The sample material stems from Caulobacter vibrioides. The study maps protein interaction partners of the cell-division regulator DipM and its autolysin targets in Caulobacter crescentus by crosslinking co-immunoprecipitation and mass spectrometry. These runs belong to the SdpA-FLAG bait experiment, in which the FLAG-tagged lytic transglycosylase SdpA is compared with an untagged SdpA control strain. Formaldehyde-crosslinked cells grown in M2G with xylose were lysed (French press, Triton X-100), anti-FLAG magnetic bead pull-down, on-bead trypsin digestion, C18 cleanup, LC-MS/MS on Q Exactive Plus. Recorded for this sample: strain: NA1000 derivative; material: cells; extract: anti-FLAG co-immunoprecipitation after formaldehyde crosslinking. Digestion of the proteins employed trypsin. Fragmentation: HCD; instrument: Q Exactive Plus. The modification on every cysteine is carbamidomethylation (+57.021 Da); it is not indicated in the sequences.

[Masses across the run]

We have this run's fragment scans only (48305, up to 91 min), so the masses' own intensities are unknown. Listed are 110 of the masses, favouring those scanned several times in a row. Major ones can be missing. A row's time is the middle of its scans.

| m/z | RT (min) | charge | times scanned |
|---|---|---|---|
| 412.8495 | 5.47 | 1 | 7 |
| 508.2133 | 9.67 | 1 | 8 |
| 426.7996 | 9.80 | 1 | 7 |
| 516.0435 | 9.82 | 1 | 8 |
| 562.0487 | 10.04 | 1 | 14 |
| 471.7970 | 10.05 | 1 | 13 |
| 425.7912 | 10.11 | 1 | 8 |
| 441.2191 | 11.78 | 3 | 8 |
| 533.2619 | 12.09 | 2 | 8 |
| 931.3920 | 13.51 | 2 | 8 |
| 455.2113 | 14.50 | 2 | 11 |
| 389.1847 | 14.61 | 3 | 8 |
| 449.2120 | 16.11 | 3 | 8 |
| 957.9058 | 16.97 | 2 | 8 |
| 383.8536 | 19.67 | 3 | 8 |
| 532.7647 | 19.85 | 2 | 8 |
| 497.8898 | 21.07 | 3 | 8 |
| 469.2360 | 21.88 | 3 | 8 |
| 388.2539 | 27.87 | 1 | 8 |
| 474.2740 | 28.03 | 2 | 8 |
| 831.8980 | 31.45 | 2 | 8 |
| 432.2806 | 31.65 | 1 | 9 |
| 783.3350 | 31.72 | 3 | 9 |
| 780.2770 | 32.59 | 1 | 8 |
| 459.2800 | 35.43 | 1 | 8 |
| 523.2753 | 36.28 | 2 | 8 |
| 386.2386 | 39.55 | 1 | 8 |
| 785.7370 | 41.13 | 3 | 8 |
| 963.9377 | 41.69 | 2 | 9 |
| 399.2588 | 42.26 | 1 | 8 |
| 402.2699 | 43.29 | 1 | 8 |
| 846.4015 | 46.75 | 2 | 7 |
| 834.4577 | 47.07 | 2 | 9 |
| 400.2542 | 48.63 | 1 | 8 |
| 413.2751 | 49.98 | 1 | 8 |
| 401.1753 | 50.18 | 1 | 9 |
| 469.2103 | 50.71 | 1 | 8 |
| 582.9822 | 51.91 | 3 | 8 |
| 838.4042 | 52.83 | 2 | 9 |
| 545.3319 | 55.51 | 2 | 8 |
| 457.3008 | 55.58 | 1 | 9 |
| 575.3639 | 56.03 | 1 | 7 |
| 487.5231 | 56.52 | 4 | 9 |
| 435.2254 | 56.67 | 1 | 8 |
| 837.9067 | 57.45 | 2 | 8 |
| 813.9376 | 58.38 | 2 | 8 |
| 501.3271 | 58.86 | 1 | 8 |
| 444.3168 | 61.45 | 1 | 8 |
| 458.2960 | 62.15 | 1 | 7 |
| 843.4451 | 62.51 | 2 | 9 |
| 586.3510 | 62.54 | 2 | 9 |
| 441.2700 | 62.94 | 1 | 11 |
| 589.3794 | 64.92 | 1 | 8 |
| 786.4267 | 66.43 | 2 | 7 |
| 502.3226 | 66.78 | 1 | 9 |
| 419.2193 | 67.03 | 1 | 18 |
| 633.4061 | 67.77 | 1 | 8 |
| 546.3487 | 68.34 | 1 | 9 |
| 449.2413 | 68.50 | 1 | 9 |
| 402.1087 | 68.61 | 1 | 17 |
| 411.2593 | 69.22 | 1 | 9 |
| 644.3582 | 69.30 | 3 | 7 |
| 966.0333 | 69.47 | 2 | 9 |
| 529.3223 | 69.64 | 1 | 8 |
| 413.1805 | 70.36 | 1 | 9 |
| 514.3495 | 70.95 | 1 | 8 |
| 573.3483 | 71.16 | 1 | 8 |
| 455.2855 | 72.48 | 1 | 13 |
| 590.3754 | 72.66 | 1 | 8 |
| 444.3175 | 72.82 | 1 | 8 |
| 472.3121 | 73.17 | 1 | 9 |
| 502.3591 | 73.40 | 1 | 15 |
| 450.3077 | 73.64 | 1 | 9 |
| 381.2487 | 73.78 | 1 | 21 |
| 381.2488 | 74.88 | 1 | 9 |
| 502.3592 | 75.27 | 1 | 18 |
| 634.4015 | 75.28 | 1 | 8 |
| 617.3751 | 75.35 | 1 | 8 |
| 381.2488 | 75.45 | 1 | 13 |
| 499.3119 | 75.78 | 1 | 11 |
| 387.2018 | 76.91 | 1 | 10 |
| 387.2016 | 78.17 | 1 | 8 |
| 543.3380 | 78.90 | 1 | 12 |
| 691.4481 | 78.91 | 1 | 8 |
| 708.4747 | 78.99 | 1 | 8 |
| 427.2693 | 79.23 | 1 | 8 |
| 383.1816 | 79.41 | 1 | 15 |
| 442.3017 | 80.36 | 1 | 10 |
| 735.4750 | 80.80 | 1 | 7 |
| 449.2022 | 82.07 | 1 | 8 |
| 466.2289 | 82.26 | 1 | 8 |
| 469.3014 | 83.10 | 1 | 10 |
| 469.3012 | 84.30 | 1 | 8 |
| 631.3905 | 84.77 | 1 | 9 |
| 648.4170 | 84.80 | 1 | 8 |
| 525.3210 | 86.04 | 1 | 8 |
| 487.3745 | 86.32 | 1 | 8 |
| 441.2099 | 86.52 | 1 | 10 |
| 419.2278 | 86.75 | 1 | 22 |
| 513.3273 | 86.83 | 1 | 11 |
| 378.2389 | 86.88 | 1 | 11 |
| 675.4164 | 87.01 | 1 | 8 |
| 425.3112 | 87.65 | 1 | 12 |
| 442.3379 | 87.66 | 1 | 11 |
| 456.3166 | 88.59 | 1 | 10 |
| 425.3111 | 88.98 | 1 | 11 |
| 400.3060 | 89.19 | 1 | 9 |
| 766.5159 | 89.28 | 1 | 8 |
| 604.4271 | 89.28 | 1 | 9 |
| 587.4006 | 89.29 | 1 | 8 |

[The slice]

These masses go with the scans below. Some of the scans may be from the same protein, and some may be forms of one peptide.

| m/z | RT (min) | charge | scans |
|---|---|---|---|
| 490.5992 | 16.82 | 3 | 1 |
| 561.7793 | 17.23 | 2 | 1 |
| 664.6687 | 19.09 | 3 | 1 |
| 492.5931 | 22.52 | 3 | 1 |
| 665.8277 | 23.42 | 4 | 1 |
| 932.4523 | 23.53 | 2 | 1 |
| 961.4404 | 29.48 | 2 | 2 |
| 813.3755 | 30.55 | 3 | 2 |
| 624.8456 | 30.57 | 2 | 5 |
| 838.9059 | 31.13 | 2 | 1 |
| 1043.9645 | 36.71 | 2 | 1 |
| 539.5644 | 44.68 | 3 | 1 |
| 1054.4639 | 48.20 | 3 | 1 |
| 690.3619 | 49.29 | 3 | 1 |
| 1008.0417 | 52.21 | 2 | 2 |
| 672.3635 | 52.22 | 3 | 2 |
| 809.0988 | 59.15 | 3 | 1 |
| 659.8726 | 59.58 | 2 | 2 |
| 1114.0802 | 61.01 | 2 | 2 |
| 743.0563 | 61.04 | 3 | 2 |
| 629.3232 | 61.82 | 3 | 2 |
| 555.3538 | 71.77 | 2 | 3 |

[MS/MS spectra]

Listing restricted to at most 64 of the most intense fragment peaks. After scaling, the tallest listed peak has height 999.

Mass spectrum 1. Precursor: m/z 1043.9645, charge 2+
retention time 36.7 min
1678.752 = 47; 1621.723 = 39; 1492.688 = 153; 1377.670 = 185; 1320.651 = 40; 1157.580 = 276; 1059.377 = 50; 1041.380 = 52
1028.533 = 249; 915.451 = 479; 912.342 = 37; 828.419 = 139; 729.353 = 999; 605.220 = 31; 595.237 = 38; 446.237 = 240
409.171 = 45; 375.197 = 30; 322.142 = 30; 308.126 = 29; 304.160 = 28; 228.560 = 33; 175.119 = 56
Assignment: SGYTGEDGYEISVPADAAER
How sure: almost certain
From: aminomethyltransferase (gcvT, A0A0H3CD57)
Peak assignments: y1 (175.119), y2 (304.160), b3 (308.126), y3 (375.197), b4 (409.171), y4 (446.237), b6 (595.237), y7 (729.353), y8 (828.419), b9-H2O (912.342), y9 (915.451), y10 (1028.533), b10-H2O (1041.380), b10 (1059.377), y11 (1157.580), y12 (1320.651), y13 (1377.670), y14 (1492.688), y15 (1621.723), y16 (1678.752)

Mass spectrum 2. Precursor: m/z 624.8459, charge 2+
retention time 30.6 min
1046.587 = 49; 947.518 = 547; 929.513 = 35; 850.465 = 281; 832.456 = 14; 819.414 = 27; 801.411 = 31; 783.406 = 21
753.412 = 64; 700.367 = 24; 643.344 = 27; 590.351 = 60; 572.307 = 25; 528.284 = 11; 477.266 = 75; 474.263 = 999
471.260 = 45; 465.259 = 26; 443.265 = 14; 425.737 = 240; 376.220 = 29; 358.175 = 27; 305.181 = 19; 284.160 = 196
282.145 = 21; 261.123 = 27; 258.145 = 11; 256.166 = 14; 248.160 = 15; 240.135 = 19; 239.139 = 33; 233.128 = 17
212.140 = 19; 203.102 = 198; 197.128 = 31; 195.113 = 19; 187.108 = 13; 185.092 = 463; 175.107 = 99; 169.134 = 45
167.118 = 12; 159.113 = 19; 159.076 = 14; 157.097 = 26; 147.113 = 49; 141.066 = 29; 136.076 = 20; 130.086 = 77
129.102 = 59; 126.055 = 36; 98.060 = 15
Assignment: TTVPPYITAGTK
How sure: almost certain
From: Elongation factor P (efp, B8H1A0)
Peak assignments: y1-H2O (129.102), y1-NH3 (130.086), immonium Y (136.076), internal GT-H2O (141.066), y1 (147.113), internal GT (159.076), internal PP-CO (167.118), internal VP-CO (169.134), a2 (175.107), b2-H2O (185.092), internal PP (195.113), internal VP (197.128), b2 (203.102), internal PY-CO (233.128), y2 (248.160), internal PY (261.123), b3-H2O (284.160), y3 (305.181), internal PPY (358.175), y4 (376.220), y8++ (425.737), y9-H2O++ (465.259), internal PPYI (471.260), y9++ (474.263), y5 (477.266), internal PPYIT (572.307), y6 (590.351), internal PPYITA (643.344), y7 (753.412), y8-H2O (832.456), y8 (850.465), y9-H2O (929.513), y9 (947.518), y10 (1046.587)

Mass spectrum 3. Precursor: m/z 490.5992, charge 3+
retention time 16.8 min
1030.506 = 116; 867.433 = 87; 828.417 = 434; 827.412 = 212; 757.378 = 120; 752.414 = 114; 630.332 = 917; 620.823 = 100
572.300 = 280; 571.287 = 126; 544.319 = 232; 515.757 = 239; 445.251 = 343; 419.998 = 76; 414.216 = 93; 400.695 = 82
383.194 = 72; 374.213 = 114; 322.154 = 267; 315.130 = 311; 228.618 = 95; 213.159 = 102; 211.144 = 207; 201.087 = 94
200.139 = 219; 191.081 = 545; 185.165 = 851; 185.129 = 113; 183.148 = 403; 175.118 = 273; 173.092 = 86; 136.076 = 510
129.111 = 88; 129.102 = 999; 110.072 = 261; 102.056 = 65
Assignment: KTPLYDAHVAAGAR
How sure: almost certain
From: aminomethyltransferase (gcvT, A0A0H3CD57)
Peak assignments: immonium H (110.072), immonium Y (136.076), y1 (175.118), y4 (374.213), y12+++ (414.216), y5 (445.251), y10++ (515.757), y6 (544.319), y11++ (572.300), y12++ (620.823), y8 (752.414), y9 (867.433), y10 (1030.506)

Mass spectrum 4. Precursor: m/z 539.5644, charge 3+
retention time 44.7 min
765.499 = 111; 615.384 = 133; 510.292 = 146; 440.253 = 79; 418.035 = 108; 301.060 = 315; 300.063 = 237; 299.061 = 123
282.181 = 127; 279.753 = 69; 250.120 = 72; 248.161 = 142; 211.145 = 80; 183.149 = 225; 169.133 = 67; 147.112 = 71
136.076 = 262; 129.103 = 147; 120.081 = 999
Assignment: none found

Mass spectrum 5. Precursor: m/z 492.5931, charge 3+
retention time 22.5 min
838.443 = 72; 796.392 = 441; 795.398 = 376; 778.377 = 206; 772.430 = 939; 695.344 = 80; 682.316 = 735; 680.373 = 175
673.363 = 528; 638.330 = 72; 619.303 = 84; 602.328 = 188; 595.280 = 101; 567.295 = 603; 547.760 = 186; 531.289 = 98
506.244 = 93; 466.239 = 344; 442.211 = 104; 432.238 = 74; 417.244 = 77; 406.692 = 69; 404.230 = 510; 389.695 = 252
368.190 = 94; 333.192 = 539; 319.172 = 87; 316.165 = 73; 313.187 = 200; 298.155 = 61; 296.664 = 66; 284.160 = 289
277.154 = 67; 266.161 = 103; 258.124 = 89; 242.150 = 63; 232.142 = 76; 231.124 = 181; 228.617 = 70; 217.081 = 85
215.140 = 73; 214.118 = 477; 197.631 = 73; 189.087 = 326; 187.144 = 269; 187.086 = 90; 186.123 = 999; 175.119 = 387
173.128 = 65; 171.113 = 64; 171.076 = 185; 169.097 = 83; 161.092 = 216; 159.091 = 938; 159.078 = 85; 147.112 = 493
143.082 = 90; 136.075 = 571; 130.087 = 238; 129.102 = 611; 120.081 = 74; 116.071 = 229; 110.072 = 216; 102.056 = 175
Assignment: KHGVSEGTIYAWK
How sure: almost certain
From: Transposase (CCNA_00548, A0A0H3CAT5)
Peak assignments: immonium E (102.056), immonium H (110.072), y1-H2O (129.102), y1-NH3 (130.087), immonium Y (136.075), y1 (147.112), immonium W (159.091), b2 (266.161), y2-NH3 (316.165), y2 (333.192), b8-H2O++ (389.695), y3 (404.230), y4 (567.295), b6 (638.330), y5 (680.373), b7 (695.344), b8-H2O (778.377), b8 (796.392), y7 (838.443)

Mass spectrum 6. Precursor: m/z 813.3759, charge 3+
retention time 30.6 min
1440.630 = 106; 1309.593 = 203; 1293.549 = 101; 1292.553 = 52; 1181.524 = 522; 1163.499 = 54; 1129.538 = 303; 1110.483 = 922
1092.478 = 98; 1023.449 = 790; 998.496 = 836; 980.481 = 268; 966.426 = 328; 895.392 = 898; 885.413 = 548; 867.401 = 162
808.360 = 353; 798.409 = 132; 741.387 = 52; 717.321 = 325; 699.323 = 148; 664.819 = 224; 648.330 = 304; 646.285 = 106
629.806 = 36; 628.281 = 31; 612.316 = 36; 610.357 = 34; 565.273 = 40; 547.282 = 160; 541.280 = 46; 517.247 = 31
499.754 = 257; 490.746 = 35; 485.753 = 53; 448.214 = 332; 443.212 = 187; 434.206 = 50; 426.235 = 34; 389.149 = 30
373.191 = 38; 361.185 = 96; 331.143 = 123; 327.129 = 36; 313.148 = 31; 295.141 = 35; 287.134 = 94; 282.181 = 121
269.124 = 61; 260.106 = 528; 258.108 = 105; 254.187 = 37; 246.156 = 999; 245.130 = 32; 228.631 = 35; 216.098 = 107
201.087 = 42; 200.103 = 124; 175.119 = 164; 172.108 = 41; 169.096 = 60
Assignment: EAGMKEAPAIMQASGASCTVSDAR
How sure: almost certain
From: Uncharacterized protein (CCNA_00398, A0A0H3C6R0)
Peak assignments: internal AP (169.096), internal QA-CO (172.108), y1 (175.119), internal QA (200.103), b2 (201.087), y4-NH3++ (216.098), internal IM (245.130), y2 (246.156), b3 (258.108), internal MQ (260.106), internal QAS-H2O (269.124), internal PAI (282.181), internal QAS (287.134), internal MQA (331.143), y3 (361.185), internal IMQ (373.191), b4 (389.149), internal KEAP (426.235), b9-H2O++ (434.206), b9++ (443.212), y4 (448.214), b10-H2O++ (490.746), b10++ (499.754), b5 (517.247), internal PAIMQ (541.280), y5 (547.282), b11++ (565.273), internal PAIMQA (612.316), b6 (646.285), y6 (648.330), b13++ (664.819), b7 (717.321), y7 (808.360), b9-H2O (867.401), b9 (885.413), y8 (895.392), y9 (966.426), b10-H2O (980.481), b10 (998.496), y10 (1023.449), y11-H2O (1092.478), y11 (1110.483), b11 (1129.538), y12-H2O (1163.499), y12 (1181.524), y13-NH3 (1292.553), y14 (1440.630)

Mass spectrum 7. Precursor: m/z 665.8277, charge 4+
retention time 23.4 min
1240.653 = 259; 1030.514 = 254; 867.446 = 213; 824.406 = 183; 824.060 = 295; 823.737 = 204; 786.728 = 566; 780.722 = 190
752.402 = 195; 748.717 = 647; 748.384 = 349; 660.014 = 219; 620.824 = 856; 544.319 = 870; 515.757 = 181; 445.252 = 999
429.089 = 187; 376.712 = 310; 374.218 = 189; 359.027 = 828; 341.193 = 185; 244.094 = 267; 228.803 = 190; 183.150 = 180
Compared with scan 3, this peptide measures about 1190.51 Da heavier. The peaks in common include that scan's y4, y5, y6, y9, y10, y10++ and y12++.
Assignment: SSQDSSDQDLKKTPLYDAHVAAGAR
How sure: highly likely
From: aminomethyltransferase (gcvT, A0A0H3CD57)
Peak assignments: internal QD (244.094), y7++ (341.193), y4 (374.218), y8++ (376.712), y5 (445.252), y10++ (515.757), y6 (544.319), y12++ (620.824), y21+++ (748.384), y21+++ 13C (748.717), y22+++ (786.728), y9 (867.446), y10 (1030.514), y12 (1240.653)

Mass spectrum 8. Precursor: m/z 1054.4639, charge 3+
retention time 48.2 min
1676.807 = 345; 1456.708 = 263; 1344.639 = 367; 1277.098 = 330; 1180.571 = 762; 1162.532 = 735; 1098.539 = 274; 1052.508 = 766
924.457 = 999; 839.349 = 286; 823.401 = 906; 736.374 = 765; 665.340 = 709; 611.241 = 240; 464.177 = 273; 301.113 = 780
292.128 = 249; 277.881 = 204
Assignment: ADNYFEVACDDGKGYIYQQTSATGAFNR
How sure: highly likely
From: Uncharacterized protein (CCNA_00398, A0A0H3C6R0)
Peak assignments: internal YQ (292.128), b3 (301.113), b4 (464.177), b5 (611.241), y6 (665.340), y7 (736.374), y8 (823.401), b7 (839.349), y9 (924.457), y10 (1052.508), y11 (1180.571), y13 (1456.708), y15 (1676.807)

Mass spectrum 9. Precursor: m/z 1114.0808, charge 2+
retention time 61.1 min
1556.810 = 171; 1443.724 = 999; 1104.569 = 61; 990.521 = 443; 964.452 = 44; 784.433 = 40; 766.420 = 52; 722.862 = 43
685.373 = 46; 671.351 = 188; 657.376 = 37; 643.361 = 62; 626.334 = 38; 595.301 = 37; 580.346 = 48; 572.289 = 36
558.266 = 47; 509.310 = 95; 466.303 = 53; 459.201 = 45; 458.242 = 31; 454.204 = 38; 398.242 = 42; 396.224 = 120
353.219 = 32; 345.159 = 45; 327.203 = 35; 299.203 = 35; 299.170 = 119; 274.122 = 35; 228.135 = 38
Assignment: VGGLACILPGNANPGAGLDAYVK
How sure: highly likely
From: Uncharacterized protein (CCNA_00398, A0A0H3C6R0)
Peak assignments: internal GGL (228.135), internal CI (274.122), internal GGLA (299.170), b4 (327.203), internal LAC (345.159), internal PGAGL (396.224), b5 (398.242), internal PGNAN (454.204), internal LACI (458.242), b6 (558.266), y5 (595.301), a7 (643.361), b7 (671.351), b8-H2O (766.420), b8 (784.433), y10 (990.521), y11 (1104.569), y15 (1443.724), y16 (1556.810)

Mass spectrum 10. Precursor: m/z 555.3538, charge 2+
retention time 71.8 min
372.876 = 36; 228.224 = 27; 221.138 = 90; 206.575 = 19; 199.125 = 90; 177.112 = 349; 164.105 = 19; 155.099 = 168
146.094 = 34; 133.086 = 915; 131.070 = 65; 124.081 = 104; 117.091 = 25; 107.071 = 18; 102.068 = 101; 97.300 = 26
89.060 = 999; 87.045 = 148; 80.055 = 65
Assignment: unassigned

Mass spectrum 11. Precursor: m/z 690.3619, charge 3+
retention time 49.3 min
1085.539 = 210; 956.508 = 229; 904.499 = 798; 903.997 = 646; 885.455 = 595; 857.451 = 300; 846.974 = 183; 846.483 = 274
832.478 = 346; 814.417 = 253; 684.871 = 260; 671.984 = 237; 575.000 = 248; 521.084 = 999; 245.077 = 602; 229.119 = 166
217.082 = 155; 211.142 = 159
Assignment: RIPFAGDGAVEVRPIIDED
How sure: highly likely
From: YCII-related domain protein (CCNA_00394, A0A0H3C3I1)
Peak assignments: internal IP (211.142), internal VE (229.119), y2-H2O (245.077), b13++ (684.871), b8 (814.417), b16++ (846.483), b9 (885.455), b17++ (903.997), b17++ 13C (904.499), y8 (956.508), y9 (1085.539)

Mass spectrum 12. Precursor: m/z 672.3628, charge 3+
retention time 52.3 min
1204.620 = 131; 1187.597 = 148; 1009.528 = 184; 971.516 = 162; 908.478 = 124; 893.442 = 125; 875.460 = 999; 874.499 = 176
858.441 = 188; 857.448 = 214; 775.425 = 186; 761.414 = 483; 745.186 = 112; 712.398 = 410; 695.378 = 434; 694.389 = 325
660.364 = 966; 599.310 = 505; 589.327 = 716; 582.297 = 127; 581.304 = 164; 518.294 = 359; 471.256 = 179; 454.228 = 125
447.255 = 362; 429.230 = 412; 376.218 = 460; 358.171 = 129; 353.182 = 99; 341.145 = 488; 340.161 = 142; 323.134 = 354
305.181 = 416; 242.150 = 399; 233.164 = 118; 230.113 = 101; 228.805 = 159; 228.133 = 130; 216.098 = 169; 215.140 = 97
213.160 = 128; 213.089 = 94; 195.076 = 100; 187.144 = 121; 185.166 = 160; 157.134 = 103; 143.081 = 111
Assignment: QTQLQIVDTLNTAAAAAGTK
How sure: almost certain
From: Uncharacterized protein (CCNA_00398, A0A0H3C6R0)
Peak assignments: internal AA (143.081), internal IV-CO (185.166), internal TL-CO (187.144), b2-NH3 (213.089), internal IV (213.160), internal TL (215.140), internal NT (216.098), internal LN (228.133), b2 (230.113), internal QL (242.150), y3 (305.181), b3-H2O (340.161), b3-NH3 (341.145), b3 (358.171), y4 (376.218), y10-H2O++ (429.230), y5 (447.255), b4-NH3 (454.228), b4 (471.256), y6 (518.294), b5-H2O (581.304), y7 (589.327), b5 (599.310), y8 (660.364), b6-H2O (694.389), b6-NH3 (695.378), b6 (712.398), y9 (761.414), y10-H2O (857.448), y10-NH3 (858.441), y10 (875.460), b8-H2O (908.478), y11-NH3 (971.516), b9-H2O (1009.528), y13-NH3 (1187.597), y13 (1204.620)

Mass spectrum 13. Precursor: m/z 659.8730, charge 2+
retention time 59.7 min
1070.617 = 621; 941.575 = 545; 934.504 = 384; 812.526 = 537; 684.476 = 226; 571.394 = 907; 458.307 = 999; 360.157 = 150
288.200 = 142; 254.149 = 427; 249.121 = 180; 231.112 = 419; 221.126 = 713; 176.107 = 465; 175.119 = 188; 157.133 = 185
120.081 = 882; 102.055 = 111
Assignment: FTEEQIIGILR
How sure: almost certain
From: Transposase (CCNA_00548, A0A0H3CAT5)
Peak assignments: immonium E (102.055), immonium F (120.081), y1 (175.119), a2 (221.126), b2-H2O (231.112), b2 (249.121), y2 (288.200), b3-H2O (360.157), y4 (458.307), y5 (571.394), y6 (684.476), y7 (812.526), y8 (941.575), y9 (1070.617)

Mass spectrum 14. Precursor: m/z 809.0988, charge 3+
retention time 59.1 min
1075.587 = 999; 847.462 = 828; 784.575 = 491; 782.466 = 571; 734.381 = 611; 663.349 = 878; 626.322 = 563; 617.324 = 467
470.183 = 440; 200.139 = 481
Assignment: QVGVRIEPDQEVEVLAYDLPR
How sure: highly likely
From: Oxidoreductase (CCNA_01178, A0A0H3C6N8)
Peak assignments: a2 (200.139), b11-H2O++ (617.324), b11++ (626.322), y5 (663.349), y6 (734.381), b7 (782.466), y7 (847.462), y9 (1075.587)

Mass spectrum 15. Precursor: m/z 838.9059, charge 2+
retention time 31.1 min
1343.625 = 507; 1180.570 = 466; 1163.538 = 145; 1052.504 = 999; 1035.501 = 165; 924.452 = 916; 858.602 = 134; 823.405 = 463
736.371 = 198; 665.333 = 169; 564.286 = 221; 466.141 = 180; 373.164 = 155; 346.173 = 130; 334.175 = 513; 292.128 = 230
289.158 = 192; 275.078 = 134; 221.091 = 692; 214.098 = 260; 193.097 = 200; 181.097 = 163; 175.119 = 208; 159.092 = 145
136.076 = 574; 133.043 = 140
Relative to scan 8, this peptide measures about 1484.57 Da lighter. The peaks in common include scan 8's y6, y7, y8, y9, y10 and y11.
Assignment: GYIYQQTSATGAFNR
How sure: almost certain
From: Uncharacterized protein (CCNA_00398, A0A0H3C6R0)
Peak assignments: immonium Y (136.076), y1 (175.119), a2 (193.097), b2 (221.091), y2 (289.158), internal YQ (292.128), b3 (334.175), y5 (564.286), y6 (665.333), y7 (736.371), y8 (823.405), y9 (924.452), y10 (1052.504), y11-NH3 (1163.538), y11 (1180.570), y12 (1343.625)

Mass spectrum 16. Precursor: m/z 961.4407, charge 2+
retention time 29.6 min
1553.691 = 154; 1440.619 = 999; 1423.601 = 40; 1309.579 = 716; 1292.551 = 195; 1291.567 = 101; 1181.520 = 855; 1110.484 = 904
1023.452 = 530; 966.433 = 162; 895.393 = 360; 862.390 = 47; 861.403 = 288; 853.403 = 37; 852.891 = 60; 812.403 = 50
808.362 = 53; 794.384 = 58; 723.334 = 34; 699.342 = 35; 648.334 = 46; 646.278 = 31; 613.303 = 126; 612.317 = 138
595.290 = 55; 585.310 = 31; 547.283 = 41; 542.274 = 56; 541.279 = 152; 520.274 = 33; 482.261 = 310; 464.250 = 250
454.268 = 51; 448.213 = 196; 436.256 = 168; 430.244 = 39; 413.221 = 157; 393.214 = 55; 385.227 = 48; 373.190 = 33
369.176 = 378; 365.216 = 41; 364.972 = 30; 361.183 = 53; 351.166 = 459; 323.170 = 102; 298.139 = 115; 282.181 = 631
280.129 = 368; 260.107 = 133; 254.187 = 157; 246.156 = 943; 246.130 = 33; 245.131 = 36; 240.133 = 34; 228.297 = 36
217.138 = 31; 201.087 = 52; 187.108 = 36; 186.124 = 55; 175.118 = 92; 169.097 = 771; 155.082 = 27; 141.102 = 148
Compared with scan 6, the neutral mass is about 516.24 Da lighter. The peaks in common include that scan's y6, y7, y8, y9, y10, y11, y12 and y14. Shifted by that mass: scan 6's b9 to 369.176 (b4 here), b10 to 482.261 (b5 here), b11 to 613.303 (b6 here).
Assignment: EAPAIMQASGASCTVSDAR
How sure: almost certain
From: Uncharacterized protein (CCNA_00398, A0A0H3C6R0)
Peak assignments: internal AP-CO (141.102), internal AP (169.097), y1 (175.118), internal VS (187.108), b2 (201.087), internal IM-CO (217.138), internal APA (240.133), internal IM (245.131), y2 (246.156), internal MQ (260.107), b3-H2O (280.129), internal PAI (282.181), b3 (298.139), b4-H2O (351.166), y3 (361.183), b4 (369.176), internal IMQ (373.190), internal PAIM (413.221), y4 (448.213), a5 (454.268), b5-H2O (464.250), b5 (482.261), internal PAIMQ (541.279), y5 (547.283), a6 (585.310), b6-H2O (595.290), internal PAIMQA (612.317), b6 (613.303), y6 (648.334), b8-H2O (794.384), y7 (808.362), b8 (812.403), y17-NH3++ (852.891), y17++ (861.403), y8 (895.393), y9 (966.433), y10 (1023.452), y11 (1110.484), y12 (1181.520), y13-H2O (1291.567), y13-NH3 (1292.551), y13 (1309.579), y14-NH3 (1423.601), y14 (1440.619), y15 (1553.691)

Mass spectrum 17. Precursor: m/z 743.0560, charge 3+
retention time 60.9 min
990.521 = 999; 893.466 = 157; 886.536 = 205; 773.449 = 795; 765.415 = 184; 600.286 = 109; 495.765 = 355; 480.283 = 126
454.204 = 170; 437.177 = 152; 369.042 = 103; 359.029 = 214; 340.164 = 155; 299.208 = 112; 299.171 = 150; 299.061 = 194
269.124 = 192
Assignment: VGGLACILPGNANPGAGLDAYVK
How sure: about even
From: Uncharacterized protein (CCNA_00398, A0A0H3C6R0), if the peptide is right
Peak assignments: internal PGN (269.124), internal GGLA (299.171), internal PGNAN (454.204), y4 (480.283), y10++ (495.765), y7 (765.415), y9 (893.466), y10 (990.521)

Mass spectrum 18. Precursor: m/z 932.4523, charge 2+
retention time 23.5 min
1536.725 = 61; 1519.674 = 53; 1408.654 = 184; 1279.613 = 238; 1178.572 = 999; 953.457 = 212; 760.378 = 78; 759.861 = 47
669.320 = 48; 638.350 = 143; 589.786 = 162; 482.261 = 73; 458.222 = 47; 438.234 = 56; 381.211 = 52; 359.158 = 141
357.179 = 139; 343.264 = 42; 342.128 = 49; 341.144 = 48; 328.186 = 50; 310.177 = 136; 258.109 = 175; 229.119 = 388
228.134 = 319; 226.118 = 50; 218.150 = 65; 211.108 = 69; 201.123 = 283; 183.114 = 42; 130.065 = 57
Assignment: EVVQETPQAEDGVTYAK
How sure: almost certain
From: Methionyl-tRNA formyltransferase (fmt, B8GYF1)
Peak assignments: a2 (201.123), b2-H2O (211.108), y2 (218.150), internal PQ (226.118), internal VQ (228.134), b2 (229.119), internal QE (258.109), b3-H2O (310.177), b3 (328.186), internal QET-H2O (341.144), internal VQE (357.179), internal QET (359.158), y3 (381.211), b4-H2O (438.234), internal VQET (458.222), y4 (482.261), y11++ (589.786), y6 (638.350), y14-H2O++ (759.861), y9 (953.457), y11 (1178.572), y12 (1279.613), y13 (1408.654), y14-NH3 (1519.674), y14 (1536.725)

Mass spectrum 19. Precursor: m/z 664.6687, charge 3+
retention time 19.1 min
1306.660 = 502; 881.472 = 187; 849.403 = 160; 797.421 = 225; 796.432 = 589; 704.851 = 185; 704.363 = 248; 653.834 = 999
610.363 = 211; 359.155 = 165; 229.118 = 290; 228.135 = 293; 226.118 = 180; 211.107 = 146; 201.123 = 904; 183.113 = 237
Against scan 18, this peptide measures about 128.09 Da heavier. Shared peaks include scan 18's b2. Moved by the same mass, divided by the ion's charge: that scan's y4 to 610.363 (y5 here), y11 to 1306.660 (y12 here), y11++ to 653.834 (y12++ here).
Assignment: EVVQETPQAEDGVTYAKK
How sure: highly likely
From: Methionyl-tRNA formyltransferase (fmt, B8GYF1)
Peak assignments: a2 (201.123), b2-H2O (211.107), internal PQ (226.118), internal VQ (228.135), b2 (229.118), internal QET (359.155), y5 (610.363), y12++ (653.834), y13++ (704.363), y8 (881.472), y12 (1306.660)

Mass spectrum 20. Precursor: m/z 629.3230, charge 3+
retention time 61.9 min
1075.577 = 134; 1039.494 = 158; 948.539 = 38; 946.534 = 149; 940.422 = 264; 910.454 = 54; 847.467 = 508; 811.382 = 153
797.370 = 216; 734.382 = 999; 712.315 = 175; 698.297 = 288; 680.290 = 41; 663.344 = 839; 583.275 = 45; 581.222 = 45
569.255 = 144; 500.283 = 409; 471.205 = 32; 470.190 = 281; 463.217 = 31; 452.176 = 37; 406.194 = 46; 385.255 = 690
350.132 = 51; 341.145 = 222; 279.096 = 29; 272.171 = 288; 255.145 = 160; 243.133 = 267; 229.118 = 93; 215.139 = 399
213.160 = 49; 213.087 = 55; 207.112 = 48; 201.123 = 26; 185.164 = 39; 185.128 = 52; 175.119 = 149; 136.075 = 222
Relative to scan 14, the neutral mass is about 539.33 Da lighter. Shared peaks include that scan's y5, y6, y7 and y9. Shifted by that mass: that scan's b7 to 243.133 (b2 here).
Assignment: IEPDQEVEVLAYDLPR
How sure: almost certain
From: Oxidoreductase (CCNA_01178, A0A0H3C6N8)
Peak assignments: immonium Y (136.075), y1 (175.119), internal LA (185.128), internal VL-CO (185.164), internal EV-CO (201.123), internal PD (213.087), internal VL (213.160), a2 (215.139), internal EV (229.118), b2 (243.133), y2-NH3 (255.145), y2 (272.171), internal YD (279.096), internal PDQ (341.145), internal AYD (350.132), y3 (385.255), internal LAYD (463.217), internal EPDQ (470.190), y4 (500.283), internal PDQEV (569.255), b5 (583.275), y5 (663.344), internal PDQEVE (698.297), b6 (712.315), y6 (734.382), b7 (811.382), y7 (847.467), b8 (940.422), y8 (946.534), b9 (1039.494), y9 (1075.577)

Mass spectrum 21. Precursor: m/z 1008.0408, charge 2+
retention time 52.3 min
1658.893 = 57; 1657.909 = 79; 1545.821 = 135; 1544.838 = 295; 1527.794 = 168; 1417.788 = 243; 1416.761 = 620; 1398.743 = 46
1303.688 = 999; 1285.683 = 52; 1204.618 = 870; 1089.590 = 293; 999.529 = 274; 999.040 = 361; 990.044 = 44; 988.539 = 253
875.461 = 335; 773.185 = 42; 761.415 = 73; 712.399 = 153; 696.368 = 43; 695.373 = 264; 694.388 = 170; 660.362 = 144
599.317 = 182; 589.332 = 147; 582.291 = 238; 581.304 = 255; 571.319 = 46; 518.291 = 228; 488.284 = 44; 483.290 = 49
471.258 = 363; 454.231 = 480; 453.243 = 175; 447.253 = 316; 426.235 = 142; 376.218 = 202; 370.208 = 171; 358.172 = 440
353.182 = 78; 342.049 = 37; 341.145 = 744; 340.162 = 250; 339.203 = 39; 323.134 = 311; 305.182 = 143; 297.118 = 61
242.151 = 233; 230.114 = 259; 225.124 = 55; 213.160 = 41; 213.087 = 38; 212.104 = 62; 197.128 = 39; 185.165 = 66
Same neutral mass as scan 12, at another charge and at about the same time. Shared peaks include scan 12's y4, y5, y6, y7, y8, y9, y10 and y13.
Assignment: QTQLQIVDTLNTAAAAAGTK
How sure: almost certain
From: Uncharacterized protein (CCNA_00398, A0A0H3C6R0)
Peak assignments: internal IV-CO (185.165), b2-H2O (212.104), b2-NH3 (213.087), internal IV (213.160), b2 (230.114), internal QL (242.151), y3 (305.182), b3-H2O (340.162), b3-NH3 (341.145), b3 (358.172), internal QLQ (370.208), y4 (376.218), y5 (447.253), b4-H2O (453.243), b4-NH3 (454.231), b4 (471.258), internal QLQI (483.290), y6 (518.291), y7-H2O (571.319), b5-H2O (581.304), b5-NH3 (582.291), y7 (589.332), b5 (599.317), y8 (660.362), b6-H2O (694.388), b6-NH3 (695.373), b6 (712.399), y9 (761.415), y10 (875.461), y11 (988.539), prec-H2O++ (999.040), prec-NH3++ (999.529), y12 (1089.590), y13 (1204.618), y14-H2O (1285.683), y14 (1303.688), y15-H2O (1398.743), y15 (1416.761), y16-NH3 (1527.794), y16 (1544.838), y17 (1657.909)

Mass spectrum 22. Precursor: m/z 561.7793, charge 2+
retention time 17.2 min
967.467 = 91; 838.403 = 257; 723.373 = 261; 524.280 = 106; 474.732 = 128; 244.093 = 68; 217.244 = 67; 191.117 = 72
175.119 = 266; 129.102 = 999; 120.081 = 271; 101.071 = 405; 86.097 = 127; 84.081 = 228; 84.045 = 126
Assignment: GVQDAQTFTR
How sure: highly likely
From: Methionyl-tRNA formyltransferase (fmt, B8GYF1)
Peak assignments: immonium Q-NH3 (84.045), immonium Q (101.071), immonium F (120.081), a2 (129.102), y1 (175.119), internal QD (244.093), y8-H2O++ (474.732), y4 (524.280), y6 (723.373), y7 (838.403)

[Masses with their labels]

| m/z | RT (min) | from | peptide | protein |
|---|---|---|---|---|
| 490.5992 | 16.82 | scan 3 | KTPLYDAHVAAGAR | gcvT |
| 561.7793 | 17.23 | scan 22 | GVQDAQTFTR | fmt |
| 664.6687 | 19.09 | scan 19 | EVVQETPQAEDGVTYAKK | fmt |
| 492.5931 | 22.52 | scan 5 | KHGVSEGTIYAWK | Transposase (A0A0H3CAT5) |
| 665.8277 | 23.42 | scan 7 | SSQDSSDQDLKKTPLYDAHVAAGAR | gcvT |
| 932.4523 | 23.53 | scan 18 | EVVQETPQAEDGVTYAK | fmt |
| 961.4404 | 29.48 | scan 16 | EAPAIMQASGASCTVSDAR | Uncharacterized protein (A0A0H3C6R0) |
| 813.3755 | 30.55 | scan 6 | EAGMKEAPAIMQASGASCTVSDAR | Uncharacterized protein (A0A0H3C6R0) |
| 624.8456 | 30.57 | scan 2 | TTVPPYITAGTK | efp |
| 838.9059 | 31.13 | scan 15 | GYIYQQTSATGAFNR | Uncharacterized protein (A0A0H3C6R0) |
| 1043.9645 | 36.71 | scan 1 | SGYTGEDGYEISVPADAAER | gcvT |
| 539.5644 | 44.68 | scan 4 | unassigned | - |
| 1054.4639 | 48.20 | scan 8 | ADNYFEVACDDGKGYIYQQTSATGAFNR | Uncharacterized protein (A0A0H3C6R0) |
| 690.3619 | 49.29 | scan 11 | RIPFAGDGAVEVRPIIDED | YCII-related domain protein (A0A0H3C3I1) |
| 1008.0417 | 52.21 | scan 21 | QTQLQIVDTLNTAAAAAGTK | Uncharacterized protein (A0A0H3C6R0) |
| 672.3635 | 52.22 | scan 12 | QTQLQIVDTLNTAAAAAGTK | Uncharacterized protein (A0A0H3C6R0) |
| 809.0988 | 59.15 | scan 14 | QVGVRIEPDQEVEVLAYDLPR | Oxidoreductase (A0A0H3C6N8) |
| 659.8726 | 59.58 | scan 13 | FTEEQIIGILR | Transposase (A0A0H3CAT5) |
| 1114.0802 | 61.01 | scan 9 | VGGLACILPGNANPGAGLDAYVK | Uncharacterized protein (A0A0H3C6R0) |
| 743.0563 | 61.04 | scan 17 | VGGLACILPGNANPGAGLDAYVK (uncertain) | Uncharacterized protein (A0A0H3C6R0), if the peptide is right |
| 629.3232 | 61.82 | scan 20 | IEPDQEVEVLAYDLPR | Oxidoreductase (A0A0H3C6N8) |
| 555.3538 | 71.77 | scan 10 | unassigned | - |

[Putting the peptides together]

- Scans 1, 3 and 7: 3 peptides of aminomethyltransferase (gcvT, A0A0H3CD57). These scans cover residues 2-26 and 194-213 of its 375 residues.
- Scans 5 and 13: 2 peptides of Transposase (CCNA_00548, A0A0H3CAT5). These scans cover residues 6-16 and 30-42 of its 88 residues.
- Scans 6, 8, 9, 12, 15, 16 and 21: 6 peptides of Uncharacterized protein (CCNA_00398, A0A0H3C6R0). These scans cover residues 44-67, 117-139, 208-227 and 241-268 of its 452 residues. Scan 17 may belong here too.
- Scans 14 and 20: 2 peptides of Oxidoreductase (CCNA_01178, A0A0H3C6N8). These scans cover residues 55-75 of its 168 residues.
- Scans 18, 19 and 22: 3 peptides of Methionyl-tRNA formyltransferase (fmt, B8GYF1). These scans cover residues 186-203 and 288-297 of its 308 residues.